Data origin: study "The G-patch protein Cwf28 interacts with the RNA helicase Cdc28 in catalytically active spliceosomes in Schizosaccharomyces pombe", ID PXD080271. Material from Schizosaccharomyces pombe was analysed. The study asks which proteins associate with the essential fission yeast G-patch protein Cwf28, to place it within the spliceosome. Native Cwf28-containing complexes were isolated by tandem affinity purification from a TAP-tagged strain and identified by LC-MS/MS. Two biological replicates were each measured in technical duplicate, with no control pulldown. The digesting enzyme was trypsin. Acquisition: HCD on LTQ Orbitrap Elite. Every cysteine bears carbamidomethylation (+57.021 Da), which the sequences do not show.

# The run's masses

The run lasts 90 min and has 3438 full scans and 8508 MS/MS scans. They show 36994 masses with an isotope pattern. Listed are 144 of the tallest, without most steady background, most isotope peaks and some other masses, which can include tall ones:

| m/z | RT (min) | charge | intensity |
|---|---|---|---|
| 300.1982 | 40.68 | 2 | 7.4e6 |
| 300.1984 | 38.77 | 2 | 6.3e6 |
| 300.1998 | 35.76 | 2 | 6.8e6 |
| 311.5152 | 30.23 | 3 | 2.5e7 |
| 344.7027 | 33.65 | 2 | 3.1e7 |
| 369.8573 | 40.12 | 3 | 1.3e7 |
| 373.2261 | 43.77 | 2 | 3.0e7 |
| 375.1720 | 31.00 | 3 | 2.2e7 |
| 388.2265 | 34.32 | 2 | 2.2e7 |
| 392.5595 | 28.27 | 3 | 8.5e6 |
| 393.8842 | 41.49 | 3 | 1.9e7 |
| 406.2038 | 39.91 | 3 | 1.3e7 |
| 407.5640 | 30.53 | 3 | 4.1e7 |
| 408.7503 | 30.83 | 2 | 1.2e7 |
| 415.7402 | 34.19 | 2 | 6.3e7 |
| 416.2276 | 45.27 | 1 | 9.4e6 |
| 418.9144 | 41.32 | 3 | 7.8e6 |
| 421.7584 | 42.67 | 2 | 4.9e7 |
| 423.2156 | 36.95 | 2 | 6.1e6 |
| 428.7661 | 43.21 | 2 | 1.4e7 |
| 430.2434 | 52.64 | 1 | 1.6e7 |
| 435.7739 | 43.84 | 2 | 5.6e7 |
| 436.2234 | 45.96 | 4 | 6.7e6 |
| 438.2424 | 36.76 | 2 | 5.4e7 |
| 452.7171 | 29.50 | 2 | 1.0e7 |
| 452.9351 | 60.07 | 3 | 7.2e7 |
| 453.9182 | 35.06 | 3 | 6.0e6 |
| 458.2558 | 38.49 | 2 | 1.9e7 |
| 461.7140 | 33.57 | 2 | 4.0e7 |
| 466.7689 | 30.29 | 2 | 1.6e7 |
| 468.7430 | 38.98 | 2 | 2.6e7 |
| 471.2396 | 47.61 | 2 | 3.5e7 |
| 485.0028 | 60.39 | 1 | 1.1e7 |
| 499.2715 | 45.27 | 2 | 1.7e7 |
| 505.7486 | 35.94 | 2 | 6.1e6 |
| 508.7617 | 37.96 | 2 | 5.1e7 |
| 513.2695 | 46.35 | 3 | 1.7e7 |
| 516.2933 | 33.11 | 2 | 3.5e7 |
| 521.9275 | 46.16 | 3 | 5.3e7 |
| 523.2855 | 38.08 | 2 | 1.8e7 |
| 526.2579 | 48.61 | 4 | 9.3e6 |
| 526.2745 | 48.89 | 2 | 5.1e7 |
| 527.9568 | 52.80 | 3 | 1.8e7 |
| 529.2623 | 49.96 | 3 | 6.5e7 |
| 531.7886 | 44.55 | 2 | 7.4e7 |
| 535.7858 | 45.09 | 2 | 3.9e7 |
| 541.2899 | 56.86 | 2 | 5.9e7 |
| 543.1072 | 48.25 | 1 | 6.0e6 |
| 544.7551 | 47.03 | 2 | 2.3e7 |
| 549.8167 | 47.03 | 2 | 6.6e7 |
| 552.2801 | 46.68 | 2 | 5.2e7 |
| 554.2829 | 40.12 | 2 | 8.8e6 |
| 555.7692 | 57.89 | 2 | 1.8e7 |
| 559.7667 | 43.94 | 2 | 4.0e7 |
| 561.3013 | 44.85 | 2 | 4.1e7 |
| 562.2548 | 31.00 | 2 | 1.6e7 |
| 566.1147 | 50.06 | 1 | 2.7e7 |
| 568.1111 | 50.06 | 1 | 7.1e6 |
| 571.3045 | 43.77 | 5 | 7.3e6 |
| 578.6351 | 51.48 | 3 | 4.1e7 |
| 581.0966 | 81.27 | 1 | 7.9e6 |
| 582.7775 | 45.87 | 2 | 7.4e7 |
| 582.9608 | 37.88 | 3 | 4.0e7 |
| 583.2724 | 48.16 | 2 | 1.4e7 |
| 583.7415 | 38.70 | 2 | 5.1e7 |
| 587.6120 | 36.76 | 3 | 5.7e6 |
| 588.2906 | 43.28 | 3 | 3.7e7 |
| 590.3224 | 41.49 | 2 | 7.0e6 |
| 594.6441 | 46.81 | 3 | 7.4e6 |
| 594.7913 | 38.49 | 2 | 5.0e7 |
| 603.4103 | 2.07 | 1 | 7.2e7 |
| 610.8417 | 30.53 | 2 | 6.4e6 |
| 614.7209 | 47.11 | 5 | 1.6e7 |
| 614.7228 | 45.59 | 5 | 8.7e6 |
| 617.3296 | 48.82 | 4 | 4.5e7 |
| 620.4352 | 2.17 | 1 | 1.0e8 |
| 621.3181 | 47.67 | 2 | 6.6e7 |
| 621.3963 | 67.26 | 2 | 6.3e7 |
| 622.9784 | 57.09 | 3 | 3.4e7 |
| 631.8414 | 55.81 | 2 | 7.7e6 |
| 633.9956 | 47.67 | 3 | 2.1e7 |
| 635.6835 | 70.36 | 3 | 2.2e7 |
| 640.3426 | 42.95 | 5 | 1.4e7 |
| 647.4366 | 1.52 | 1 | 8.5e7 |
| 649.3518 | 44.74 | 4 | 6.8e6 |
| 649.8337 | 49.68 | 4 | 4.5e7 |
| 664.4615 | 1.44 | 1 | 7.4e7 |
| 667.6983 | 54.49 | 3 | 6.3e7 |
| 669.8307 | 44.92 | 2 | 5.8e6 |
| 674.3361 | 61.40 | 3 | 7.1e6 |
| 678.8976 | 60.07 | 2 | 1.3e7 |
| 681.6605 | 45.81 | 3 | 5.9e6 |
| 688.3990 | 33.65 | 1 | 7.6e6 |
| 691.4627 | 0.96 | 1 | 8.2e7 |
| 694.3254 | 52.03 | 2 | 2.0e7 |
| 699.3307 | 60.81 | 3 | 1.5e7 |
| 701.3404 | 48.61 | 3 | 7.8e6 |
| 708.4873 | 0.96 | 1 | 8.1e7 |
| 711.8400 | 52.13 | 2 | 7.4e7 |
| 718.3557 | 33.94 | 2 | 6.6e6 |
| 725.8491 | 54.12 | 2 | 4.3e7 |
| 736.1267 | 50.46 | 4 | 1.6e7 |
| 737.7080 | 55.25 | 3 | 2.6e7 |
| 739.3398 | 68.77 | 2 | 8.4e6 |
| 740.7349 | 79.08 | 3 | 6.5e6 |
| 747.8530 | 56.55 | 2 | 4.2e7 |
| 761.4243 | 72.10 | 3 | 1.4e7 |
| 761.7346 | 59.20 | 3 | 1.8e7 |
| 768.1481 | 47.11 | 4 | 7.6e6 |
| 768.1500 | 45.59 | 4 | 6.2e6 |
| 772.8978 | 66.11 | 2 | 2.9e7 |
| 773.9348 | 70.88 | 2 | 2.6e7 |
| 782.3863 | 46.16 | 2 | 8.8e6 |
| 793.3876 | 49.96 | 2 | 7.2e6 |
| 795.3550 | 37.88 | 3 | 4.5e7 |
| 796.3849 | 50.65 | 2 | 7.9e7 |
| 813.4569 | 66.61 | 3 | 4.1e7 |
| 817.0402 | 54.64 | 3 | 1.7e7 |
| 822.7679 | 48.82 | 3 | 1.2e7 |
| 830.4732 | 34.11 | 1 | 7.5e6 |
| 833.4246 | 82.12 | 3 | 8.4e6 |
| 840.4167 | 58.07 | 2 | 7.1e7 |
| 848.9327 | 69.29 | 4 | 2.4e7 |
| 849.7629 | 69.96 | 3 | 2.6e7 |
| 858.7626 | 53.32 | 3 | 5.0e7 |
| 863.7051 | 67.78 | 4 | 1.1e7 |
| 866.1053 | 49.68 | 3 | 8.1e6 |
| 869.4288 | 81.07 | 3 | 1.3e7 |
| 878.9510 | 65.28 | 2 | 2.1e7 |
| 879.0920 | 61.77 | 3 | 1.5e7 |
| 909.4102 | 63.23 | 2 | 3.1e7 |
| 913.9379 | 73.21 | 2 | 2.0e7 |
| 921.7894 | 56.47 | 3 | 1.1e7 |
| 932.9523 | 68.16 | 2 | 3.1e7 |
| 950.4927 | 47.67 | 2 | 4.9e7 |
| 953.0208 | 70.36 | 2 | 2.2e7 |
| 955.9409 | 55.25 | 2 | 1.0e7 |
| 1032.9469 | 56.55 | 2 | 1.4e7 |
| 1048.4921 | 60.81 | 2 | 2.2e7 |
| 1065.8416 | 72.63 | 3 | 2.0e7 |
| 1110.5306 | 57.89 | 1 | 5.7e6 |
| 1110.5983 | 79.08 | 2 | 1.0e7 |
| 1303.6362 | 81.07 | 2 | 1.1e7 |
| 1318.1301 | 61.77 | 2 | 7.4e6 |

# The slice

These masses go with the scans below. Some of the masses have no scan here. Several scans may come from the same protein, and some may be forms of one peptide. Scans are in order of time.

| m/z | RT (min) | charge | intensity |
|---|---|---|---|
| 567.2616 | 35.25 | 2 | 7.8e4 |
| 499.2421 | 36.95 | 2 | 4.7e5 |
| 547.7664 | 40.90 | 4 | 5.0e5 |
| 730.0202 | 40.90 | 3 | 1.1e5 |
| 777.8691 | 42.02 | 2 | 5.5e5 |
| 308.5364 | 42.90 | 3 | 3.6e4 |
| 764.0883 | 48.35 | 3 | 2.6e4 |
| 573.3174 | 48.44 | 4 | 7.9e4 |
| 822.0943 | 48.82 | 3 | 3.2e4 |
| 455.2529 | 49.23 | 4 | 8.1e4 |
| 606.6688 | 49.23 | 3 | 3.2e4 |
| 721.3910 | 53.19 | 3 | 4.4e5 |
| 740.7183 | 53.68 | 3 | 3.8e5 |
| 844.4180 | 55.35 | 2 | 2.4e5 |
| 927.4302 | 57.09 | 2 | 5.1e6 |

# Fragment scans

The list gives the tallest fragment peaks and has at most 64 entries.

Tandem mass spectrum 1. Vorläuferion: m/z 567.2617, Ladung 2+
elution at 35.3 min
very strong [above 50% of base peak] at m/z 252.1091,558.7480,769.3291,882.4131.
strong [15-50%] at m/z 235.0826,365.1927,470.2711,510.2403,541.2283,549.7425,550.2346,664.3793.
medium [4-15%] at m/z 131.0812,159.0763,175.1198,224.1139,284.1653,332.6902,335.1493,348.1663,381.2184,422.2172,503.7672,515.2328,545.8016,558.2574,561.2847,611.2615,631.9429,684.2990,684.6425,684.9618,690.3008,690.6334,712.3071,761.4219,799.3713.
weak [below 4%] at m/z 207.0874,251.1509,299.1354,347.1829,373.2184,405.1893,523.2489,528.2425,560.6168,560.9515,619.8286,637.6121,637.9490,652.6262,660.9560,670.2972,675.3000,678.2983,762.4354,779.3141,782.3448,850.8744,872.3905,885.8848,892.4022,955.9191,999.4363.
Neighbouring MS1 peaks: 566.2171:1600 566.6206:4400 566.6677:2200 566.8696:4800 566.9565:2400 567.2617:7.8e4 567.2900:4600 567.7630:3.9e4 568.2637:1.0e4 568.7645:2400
Ion assignments:
ion	m/z
y1	175.1198
y2	335.1493
y4	611.2615
y5	712.3071
y6	769.3291
y7	882.4131
y8^2	510.2403
b2	252.1091
b3	365.1927
b4	422.2172
b7	799.3713
b2-NH3	235.0826
b3-H2O	347.1829
b3-NH3	348.1663
b4-NH3	405.1893
b7-NH3	782.3448
a2	224.1139
precursor-H2O^2	558.2574
precursor-NH3^2	558.7480
GT-CO internal	131.0812
GT internal	159.0763
HL internal	251.1509
Likeliest peptide: NHLGTFECR - very strong
From: Pre-mRNA-splicing factor sap62 (sap62, Q9P7L8)

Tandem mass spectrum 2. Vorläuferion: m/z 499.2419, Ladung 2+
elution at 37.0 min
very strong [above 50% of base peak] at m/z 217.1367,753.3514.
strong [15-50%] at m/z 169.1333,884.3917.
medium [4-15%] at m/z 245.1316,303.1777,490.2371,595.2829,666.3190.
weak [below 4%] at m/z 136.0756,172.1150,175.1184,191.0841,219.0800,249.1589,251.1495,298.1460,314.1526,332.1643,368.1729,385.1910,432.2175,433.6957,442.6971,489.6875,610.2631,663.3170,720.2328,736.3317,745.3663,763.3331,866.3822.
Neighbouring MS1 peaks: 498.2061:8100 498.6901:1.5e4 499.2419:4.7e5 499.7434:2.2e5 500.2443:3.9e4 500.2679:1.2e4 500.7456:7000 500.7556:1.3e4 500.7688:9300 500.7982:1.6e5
Ion assignments:
ion	m/z
y1	175.1184
y2	303.1777
y3	432.2175
y4	595.2829
y4^2	298.1460
y5	666.3190
y6	753.3514
y7	884.3917
y7^2	442.6971
b2	245.1316
b3	332.1643
y6-NH3	736.3317
y6-H2O^2	368.1729
y7-H2O	866.3822
y7-H2O^2	433.6957
b3-H2O	314.1526
b4-H2O	385.1910
a2	217.1367
precursor-H2O^2	490.2371
MS-CO internal	191.0841
MS internal	219.0800
imm. Y	136.0756
Likeliest peptide: IMSAYEQR - very strong
From: Pre-mRNA-splicing factor sap62 (sap62, Q9P7L8)

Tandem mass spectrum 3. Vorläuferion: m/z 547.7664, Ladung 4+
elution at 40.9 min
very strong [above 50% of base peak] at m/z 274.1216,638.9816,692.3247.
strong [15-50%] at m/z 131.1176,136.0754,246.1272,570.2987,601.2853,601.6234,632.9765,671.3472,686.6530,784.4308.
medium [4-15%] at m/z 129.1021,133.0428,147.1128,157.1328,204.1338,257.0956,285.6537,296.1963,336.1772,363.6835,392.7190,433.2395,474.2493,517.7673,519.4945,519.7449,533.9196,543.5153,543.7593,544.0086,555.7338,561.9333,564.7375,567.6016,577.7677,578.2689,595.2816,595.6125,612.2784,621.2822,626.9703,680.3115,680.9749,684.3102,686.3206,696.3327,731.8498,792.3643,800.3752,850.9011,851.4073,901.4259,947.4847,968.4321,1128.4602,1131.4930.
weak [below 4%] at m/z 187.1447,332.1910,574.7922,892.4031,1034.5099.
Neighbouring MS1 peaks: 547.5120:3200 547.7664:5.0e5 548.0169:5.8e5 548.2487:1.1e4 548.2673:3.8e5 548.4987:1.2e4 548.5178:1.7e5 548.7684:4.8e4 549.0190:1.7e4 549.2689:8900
Ion assignments:
ion	m/z
y1	147.1128
y2	204.1338
y3	332.1910
y4	433.2395
y5	570.2987
y5^2	285.6537
y6	671.3472
y6^2	336.1772
y7	784.4308
y7^2	392.7190
y8	947.4847
y8^2	474.2493
y9^2	517.7673
y10^2	574.7922
y12^2	696.3327
y13^2	731.8498
y14^2	800.3752
y14^3	533.9196
y15^2	850.9011
y15^3	567.6016
y16^2	901.4259
y16^3	601.2853
y17^3	638.9816
y18^3	692.3247
y18^4	519.4945
b2	274.1216
b6^2	363.6835
b10^2	577.7677
b11^2	621.2822
y1-H2O	129.1021
b11-H2O^2	612.2784
a2	246.1272
precursor-NH3^4	543.5153
imm. C(cam)	133.0428
imm. Y	136.0754
y18^4 13C	519.7449
b10^2 13C	578.2689
y16^3 13C	601.6234
y15^2 13C	851.4073
Likeliest peptide: LCLTTHANENSYLTHTQGK - very strong
From: Pre-mRNA-splicing factor sap62 (sap62, Q9P7L8)

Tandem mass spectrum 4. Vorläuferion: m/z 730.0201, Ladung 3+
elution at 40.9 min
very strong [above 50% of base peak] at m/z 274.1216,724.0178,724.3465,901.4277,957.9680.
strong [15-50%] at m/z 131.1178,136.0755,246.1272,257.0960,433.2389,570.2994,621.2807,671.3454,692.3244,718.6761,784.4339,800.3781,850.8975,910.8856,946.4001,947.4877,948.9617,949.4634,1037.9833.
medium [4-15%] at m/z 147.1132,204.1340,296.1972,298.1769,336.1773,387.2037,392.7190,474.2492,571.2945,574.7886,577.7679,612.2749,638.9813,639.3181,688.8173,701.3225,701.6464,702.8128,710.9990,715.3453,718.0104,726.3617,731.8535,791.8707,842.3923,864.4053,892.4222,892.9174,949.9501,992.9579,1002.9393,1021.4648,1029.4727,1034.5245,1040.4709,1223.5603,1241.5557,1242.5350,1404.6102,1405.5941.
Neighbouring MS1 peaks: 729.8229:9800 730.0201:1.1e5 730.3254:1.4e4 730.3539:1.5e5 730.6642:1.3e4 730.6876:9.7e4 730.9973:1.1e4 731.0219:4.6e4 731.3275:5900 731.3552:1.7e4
The same neutral mass as scan 3, in a different charge state and at about the same time. Recurring here: scan 3's y8^2, y10^2, y13^2, y14^2, y15^2, y16^2, y17^3 and y18^3.
Ion assignments:
ion	m/z
y1	147.1132
y2	204.1340
y4	433.2389
y5	570.2994
y6	671.3454
y6^2	336.1773
y7	784.4339
y7^2	392.7190
y8	947.4877
y8^2	474.2492
y9	1034.5245
y10^2	574.7886
y11^2	639.3181
y13^2	731.8535
y14^2	800.3781
y15^2	850.8975
y16^2	901.4277
y17^2	957.9680
y17^3	638.9813
y18^2	1037.9833
y18^3	692.3244
b2	274.1216
b3	387.2037
b6	726.3617
b9	1040.4709
b10^2	577.7679
b11	1241.5557
b11^2	621.2807
b12	1404.6102
b12^2	702.8128
b17^2	992.9579
b18^2	1021.4648
y14-NH3^2	791.8707
y15-NH3^2	842.3923
y16-H2O^2	892.4222
y16-NH3^2	892.9174
y17-H2O^2	948.9617
y17-NH3^2	949.4634
y18-NH3^2	1029.4727
b5-H2O	571.2945
b11-H2O	1223.5603
b11-H2O^2	612.2749
a2	246.1272
precursor-H2O^3	724.0178
precursor-NH3^3	724.3465
imm. Y	136.0755
Likeliest peptide: LCLTTHANENSYLTHTQGK - very strong
From: Pre-mRNA-splicing factor sap62 (sap62, Q9P7L8)

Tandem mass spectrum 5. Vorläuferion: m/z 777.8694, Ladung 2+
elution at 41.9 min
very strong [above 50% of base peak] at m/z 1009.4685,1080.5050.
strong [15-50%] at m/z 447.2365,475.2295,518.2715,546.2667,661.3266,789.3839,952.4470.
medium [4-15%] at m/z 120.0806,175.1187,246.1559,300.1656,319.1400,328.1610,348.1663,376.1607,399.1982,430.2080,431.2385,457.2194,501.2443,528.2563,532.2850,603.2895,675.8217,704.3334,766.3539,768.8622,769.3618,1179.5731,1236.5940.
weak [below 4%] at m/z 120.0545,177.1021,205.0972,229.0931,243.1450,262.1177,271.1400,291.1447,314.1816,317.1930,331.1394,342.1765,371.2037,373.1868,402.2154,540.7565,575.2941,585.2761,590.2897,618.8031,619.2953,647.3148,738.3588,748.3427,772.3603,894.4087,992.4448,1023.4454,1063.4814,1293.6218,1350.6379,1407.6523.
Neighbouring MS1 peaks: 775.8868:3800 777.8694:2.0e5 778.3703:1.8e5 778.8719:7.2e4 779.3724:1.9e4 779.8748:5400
Ion assignments:
ion	m/z
y1	175.1187
y2	246.1559
y3	317.1930
y4	431.2385
y5	532.2850
y6	661.3266
y7	789.3839
y8	952.4470
y9	1009.4685
y10	1080.5050
y10^2	540.7565
y11	1179.5731
y11^2	590.2897
y12	1236.5940
y12^2	618.8031
y13	1293.6218
y13^2	647.3148
y14	1350.6379
y14^2	675.8217
y15	1407.6523
y15^2	704.3334
b2	205.0972
b3	262.1177
b4	319.1400
b5	376.1607
b6	475.2295
b7	546.2667
b8	603.2895
b9	766.3539
b10	894.4087
b11	1023.4454
y3-NH3	300.1656
y7-NH3	772.3603
y9-NH3	992.4448
y10-NH3	1063.4814
b6-H2O	457.2194
b7-H2O	528.2563
b8-H2O	585.2761
b9-H2O	748.3427
a2	177.1021
a4	291.1447
a5	348.1663
a6	447.2365
a7	518.2715
a8	575.2941
a9	738.3588
precursor-H2O^2	768.8622
precursor-NH3^2	769.3618
GGGG internal	229.0931
GGGV internal	271.1400
imm. F	120.0806
Likeliest peptide: FGGGGVAGYQETNAAR - very strong
From: Pre-mRNA-splicing factor sap62 (sap62, Q9P7L8)

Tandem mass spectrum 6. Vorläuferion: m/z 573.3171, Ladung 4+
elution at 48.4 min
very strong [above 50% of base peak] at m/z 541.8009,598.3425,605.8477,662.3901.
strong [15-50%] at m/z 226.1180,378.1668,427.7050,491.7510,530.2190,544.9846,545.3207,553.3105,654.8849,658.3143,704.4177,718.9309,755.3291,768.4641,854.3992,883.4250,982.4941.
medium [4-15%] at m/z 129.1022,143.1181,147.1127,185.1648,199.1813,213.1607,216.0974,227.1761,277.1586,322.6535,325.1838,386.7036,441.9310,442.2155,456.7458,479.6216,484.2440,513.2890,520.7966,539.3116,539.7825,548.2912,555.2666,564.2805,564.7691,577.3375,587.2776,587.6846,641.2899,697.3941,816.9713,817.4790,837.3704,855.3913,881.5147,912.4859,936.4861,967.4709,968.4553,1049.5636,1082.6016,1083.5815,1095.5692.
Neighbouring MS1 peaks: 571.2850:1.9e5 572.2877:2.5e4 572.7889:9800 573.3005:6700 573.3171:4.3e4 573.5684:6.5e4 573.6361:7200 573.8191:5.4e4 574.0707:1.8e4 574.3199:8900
Ion assignments:
ion	m/z
y1	147.1127
y6	697.3941
y8	912.4859
y8^2	456.7458
y9^2	513.2890
y10	1082.6016
y10^2	541.8009
y11^2	598.3425
y12^2	654.8849
y13^2	704.4177
y15^2	816.9713
y15^3	544.9846
b5	587.2776
b6	658.3143
b8	883.4250
b8^2	442.2155
b9	982.4941
b9^2	491.7510
b10	1095.5692
b10^2	548.2912
y1-H2O	129.1022
b6-NH3	641.2899
b10-NH3^2	539.7825
PQV internal	325.1838
y15^3 13C	545.3207
y15^2 13C	817.4790
Likeliest peptide: KSQENAPQVLLGISQSHVQVK - very strong
From: Pre-mRNA-splicing factor sap62 (sap62, Q9P7L8)

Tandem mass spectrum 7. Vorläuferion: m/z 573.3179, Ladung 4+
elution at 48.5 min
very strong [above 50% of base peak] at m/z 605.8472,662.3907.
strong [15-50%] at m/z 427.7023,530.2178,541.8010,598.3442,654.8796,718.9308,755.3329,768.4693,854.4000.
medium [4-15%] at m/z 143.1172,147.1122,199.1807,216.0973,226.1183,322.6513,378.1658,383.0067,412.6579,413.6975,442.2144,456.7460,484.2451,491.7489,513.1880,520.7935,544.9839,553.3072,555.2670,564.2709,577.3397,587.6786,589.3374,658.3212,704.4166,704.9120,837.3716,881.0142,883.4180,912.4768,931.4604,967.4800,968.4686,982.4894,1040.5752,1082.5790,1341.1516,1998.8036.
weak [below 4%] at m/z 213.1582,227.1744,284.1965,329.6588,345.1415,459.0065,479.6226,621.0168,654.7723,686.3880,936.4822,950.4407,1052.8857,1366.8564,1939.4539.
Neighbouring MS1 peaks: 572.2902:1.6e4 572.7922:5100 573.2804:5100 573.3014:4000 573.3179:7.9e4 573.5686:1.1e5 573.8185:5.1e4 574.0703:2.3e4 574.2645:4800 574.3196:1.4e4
Ion assignments:
ion	m/z
y1	147.1122
y9	1040.5752
y9^2	520.7935
y10^2	577.3397
y11^2	605.8472
y12^2	662.3907
y13^2	718.9308
y13^3	479.6226
y14^2	768.4693
y16^2	881.0142
y16^3	587.6786
b2	216.0973
b3	345.1415
b5	530.2178
b7	755.3329
b8	854.4000
b9	967.4800
b5-NH3	513.1880
b8-NH3	837.3716
b9-NH3	950.4407
LL-CO internal	199.1807
VL internal	213.1582
PQ internal	226.1183
LL internal	227.1744
LLG internal	284.1965
Likeliest peptide: SQENAPQVLLGISQSHVQVKK - very strong
From: Pre-mRNA-splicing factor sap62 (sap62, Q9P7L8)

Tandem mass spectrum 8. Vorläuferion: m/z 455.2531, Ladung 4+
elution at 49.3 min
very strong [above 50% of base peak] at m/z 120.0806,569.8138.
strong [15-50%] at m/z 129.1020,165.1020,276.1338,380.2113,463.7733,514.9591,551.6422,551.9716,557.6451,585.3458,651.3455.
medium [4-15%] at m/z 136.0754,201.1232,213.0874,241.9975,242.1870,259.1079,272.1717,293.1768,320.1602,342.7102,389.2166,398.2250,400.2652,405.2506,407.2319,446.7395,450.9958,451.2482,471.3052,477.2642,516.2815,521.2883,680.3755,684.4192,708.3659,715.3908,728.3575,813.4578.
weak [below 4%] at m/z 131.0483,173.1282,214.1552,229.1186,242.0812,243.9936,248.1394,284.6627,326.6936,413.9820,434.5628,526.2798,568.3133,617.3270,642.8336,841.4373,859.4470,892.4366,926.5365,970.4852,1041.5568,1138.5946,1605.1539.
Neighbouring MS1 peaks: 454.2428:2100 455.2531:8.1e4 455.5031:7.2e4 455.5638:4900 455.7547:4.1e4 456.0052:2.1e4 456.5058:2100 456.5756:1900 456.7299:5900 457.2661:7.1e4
Ion assignments:
ion	m/z
y2	272.1717
y3	400.2652
y4	471.3052
y5	585.3458
y5^2	293.1768
y6	684.4192
y6^2	342.7102
y7	813.4578
y7^2	407.2319
y8	926.5365
y8^2	463.7733
y9^2	521.2883
y10^2	569.8138
y10^3	380.2113
y11^2	651.3455
y11^3	434.5628
y12^2	715.3908
y12^3	477.2642
y13^3	514.9591
y14^3	557.6451
b2	276.1338
b3	389.2166
b5	680.3755
b10^2	617.3270
b13^3	516.2815
y5-NH3	568.3133
y5-NH3^2	284.6627
y7-H2O^2	398.2250
y11-NH3^2	642.8336
b2-NH3	259.1079
a2	248.1394
precursor-NH3^4	450.9958
DI-CO internal	201.1232
PD internal	213.0874
DI internal	229.1186
IK internal	242.1870
IKY internal	405.2506
imm. F	120.0806
imm. Y	136.0754
precursor-NH3^4 13C	451.2482
Likeliest peptide: FQIKYPDIEVNAKPR - very strong
From: Pre-mRNA-splicing factor sap62 (sap62, Q9P7L8)

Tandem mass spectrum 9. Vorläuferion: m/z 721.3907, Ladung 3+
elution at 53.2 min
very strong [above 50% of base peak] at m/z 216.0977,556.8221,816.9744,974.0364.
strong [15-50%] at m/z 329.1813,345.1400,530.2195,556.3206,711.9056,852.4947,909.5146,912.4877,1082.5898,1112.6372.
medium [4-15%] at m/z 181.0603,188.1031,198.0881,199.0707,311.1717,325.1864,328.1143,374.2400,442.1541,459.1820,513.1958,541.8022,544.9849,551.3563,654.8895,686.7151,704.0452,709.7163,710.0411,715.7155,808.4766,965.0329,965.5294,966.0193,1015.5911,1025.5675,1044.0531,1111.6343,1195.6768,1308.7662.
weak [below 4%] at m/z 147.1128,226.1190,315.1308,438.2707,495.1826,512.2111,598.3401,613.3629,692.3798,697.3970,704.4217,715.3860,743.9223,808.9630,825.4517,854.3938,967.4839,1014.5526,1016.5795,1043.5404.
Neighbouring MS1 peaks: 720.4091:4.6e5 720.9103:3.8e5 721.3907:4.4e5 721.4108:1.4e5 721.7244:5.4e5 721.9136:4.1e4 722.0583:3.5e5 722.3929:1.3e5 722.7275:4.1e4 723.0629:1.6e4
Compared with scan 6, this peptide measures about 128.09 Da lighter. Shared peaks include that scan's y6, y8, y10, y10^2, y11^2, y12^2, y13^2 and y15^2. Moved by the same mass: that scan's b5 to 459.1820 (b4 here), b6 to 530.2195 (b5 here), b9 to 854.3938 (b8 here), b10 to 967.4839 (b9 here).
Ion assignments:
ion	m/z
y1	147.1128
y3	374.2400
y6	697.3970
y7	825.4517
y8	912.4877
y9	1025.5675
y10	1082.5898
y10^2	541.8022
y11	1195.6768
y11^2	598.3401
y12	1308.7662
y12^2	654.8895
y13^2	704.4217
y15^2	816.9744
y16^2	852.4947
y17^2	909.5146
y18^2	974.0364
y19^3	692.3798
b2	216.0977
b3	345.1400
b4	459.1820
b5	530.2195
b8	854.3938
b9	967.4839
y18-H2O^2	965.0329
y18-NH3^2	965.5294
b2-H2O	198.0881
b2-NH3	199.0707
b3-NH3	328.1143
b4-NH3	442.1541
b5-H2O	512.2111
b5-NH3	513.1958
a2	188.1031
precursor-H2O^3	715.3860
precursor-NH3^3	715.7155
PQ internal	226.1190
ISQ-H2O internal	311.1717
ENA internal	315.1308
PQV internal	325.1864
ISQ internal	329.1813
PQVL internal	438.2707
PQVLL internal	551.3563
Likeliest peptide: SQENAPQVLLGISQSHVQVK - very strong
From: Pre-mRNA-splicing factor sap62 (sap62, Q9P7L8)

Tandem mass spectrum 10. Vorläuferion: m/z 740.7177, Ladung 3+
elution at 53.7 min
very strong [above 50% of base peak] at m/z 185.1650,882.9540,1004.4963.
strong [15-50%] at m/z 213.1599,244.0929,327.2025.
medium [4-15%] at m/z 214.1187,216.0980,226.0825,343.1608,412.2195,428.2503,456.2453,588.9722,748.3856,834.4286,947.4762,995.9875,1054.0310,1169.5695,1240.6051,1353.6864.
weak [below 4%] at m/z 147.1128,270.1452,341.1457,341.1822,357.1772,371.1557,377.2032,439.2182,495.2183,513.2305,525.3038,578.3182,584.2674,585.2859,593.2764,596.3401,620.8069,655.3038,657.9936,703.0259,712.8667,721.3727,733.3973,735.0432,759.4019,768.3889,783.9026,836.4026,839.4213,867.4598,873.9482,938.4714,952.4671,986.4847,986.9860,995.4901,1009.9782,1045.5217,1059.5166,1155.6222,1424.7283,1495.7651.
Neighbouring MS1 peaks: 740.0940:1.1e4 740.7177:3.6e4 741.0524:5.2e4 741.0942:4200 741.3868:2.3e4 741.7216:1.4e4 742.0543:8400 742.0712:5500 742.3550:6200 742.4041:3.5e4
Ion assignments:
ion	m/z
y1	147.1128
y3	377.2032
y5	593.2764
y6	721.3727
y7	836.4026
y10	1169.5695
y10^2	585.2859
y11	1240.6051
y11^2	620.8069
y12	1353.6864
y13	1424.7283
y13^2	712.8667
y14	1495.7651
y14^2	748.3856
y15^2	783.9026
y16^2	834.4286
y17^2	882.9540
y18^2	947.4762
y19^2	1004.4963
y20^2	1054.0310
y20^3	703.0259
b2	213.1599
b3	327.2025
b4	456.2453
b9	867.4598
y17-H2O^2	873.9482
y18-H2O^2	938.4714
y19-H2O^2	995.4901
y19-NH3^2	995.9875
y20-NH3^2	1045.5217
b4-NH3	439.2182
a2	185.1650
a4	428.2503
precursor-NH3^3	735.0432
VN internal	214.1187
NE-CO internal	216.0980
NE-H2O internal	226.0825
NE internal	244.0929
PTA internal	270.1452
NEP internal	341.1457
PTAA internal	341.1822
VNE internal	343.1608
PTAAA internal	412.2195
PTAAAI internal	525.3038
Likeliest peptide: IVNEPTAAAIAYGLDKTDTEK - very strong
From: Endoplasmic reticulum chaperone BiP (bip1, P36604)

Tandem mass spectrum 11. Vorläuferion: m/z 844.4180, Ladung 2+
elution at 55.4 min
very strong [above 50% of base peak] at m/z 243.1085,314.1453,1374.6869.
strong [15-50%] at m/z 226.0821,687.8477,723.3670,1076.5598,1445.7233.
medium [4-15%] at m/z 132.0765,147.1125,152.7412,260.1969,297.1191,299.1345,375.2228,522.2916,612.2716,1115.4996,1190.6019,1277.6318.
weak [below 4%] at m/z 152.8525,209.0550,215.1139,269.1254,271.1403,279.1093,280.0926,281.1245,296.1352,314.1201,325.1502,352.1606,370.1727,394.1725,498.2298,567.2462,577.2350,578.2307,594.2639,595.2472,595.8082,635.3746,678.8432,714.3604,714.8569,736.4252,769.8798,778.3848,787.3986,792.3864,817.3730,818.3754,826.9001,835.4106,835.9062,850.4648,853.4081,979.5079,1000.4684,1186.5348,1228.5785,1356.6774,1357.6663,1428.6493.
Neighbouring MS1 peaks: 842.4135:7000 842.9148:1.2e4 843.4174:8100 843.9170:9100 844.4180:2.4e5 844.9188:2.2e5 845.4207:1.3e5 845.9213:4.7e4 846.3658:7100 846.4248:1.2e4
Ion assignments:
ion	m/z
y1	147.1125
y2	260.1969
y3	375.2228
y4	522.2916
y5	635.3746
y6	736.4252
y7	850.4648
y8	979.5079
y9	1076.5598
y10	1190.6019
y10^2	595.8082
y11	1277.6318
y12	1374.6869
y12^2	687.8477
y13	1445.7233
y13^2	723.3670
y14^2	787.3986
b2	243.1085
b3	314.1453
b5	498.2298
b6	612.2716
b13	1428.6493
y12-H2O	1356.6774
y12-NH3	1357.6663
y12-H2O^2	678.8432
y13-H2O^2	714.3604
y13-NH3^2	714.8569
y14-H2O^2	778.3848
b2-NH3	226.0821
b3-H2O	296.1352
b3-NH3	297.1191
b4-NH3	394.1725
b6-H2O	594.2639
b6-NH3	595.2472
a2	215.1139
precursor-H2O^2	835.4106
precursor-NH3^2	835.9062
PSN-H2O internal	281.1245
PSN internal	299.1345
APSN internal	370.1727
Likeliest peptide: NQAPSNPENTIFDIK - very strong
From: Endoplasmic reticulum chaperone BiP (bip1, P36604)

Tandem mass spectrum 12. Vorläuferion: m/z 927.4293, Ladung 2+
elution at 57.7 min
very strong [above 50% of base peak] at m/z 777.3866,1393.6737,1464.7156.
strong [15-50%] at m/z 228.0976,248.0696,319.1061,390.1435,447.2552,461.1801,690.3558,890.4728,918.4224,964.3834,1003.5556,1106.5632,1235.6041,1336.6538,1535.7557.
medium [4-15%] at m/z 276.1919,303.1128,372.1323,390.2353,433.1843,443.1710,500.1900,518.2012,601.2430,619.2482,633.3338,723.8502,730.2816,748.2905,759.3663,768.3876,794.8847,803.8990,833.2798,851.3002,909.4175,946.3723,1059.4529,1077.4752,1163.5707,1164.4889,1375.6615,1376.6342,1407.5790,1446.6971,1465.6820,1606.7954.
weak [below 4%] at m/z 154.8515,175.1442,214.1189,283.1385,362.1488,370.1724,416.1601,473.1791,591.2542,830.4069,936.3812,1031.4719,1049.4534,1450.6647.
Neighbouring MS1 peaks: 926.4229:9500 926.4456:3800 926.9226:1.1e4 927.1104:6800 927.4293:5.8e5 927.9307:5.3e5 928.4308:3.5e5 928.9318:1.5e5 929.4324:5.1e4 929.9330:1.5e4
Ion assignments: -
Likeliest peptide: not identified

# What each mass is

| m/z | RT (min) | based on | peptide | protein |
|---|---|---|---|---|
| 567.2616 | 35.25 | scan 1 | NHLGTFECR | sap62 |
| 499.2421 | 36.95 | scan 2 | IMSAYEQR | sap62 |
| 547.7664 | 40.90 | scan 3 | LCLTTHANENSYLTHTQGK | sap62 |
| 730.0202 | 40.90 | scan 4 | LCLTTHANENSYLTHTQGK | sap62 |
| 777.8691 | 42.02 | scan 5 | FGGGGVAGYQETNAAR | sap62 |
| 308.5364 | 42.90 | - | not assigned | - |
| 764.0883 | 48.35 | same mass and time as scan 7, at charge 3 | SQENAPQVLLGISQSHVQVKK | sap62 |
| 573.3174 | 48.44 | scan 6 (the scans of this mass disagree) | KSQENAPQVLLGISQSHVQVK | sap62 |
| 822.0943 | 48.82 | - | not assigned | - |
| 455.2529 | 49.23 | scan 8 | FQIKYPDIEVNAKPR | sap62 |
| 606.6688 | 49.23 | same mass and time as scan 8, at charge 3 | FQIKYPDIEVNAKPR | sap62 |
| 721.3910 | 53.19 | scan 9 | SQENAPQVLLGISQSHVQVK | sap62 |
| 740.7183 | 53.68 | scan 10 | IVNEPTAAAIAYGLDKTDTEK | bip1 |
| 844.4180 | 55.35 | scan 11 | NQAPSNPENTIFDIK | bip1 |
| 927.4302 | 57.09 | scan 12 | not assigned | - |

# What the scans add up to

- Scans 1, 2, 3, 4, 5, 6, 7, 8 and 9: 8 peptides of Pre-mRNA-splicing factor sap62 (sap62, Q9P7L8). These scans cover residues 11-26, 49-76, 92-113, 140-154 and 157-164 of its 217 residues.
- Scans 10 and 11: 2 peptides of Endoplasmic reticulum chaperone BiP (bip1, P36604). These scans cover residues 88-102 and 203-223 of its 663 residues.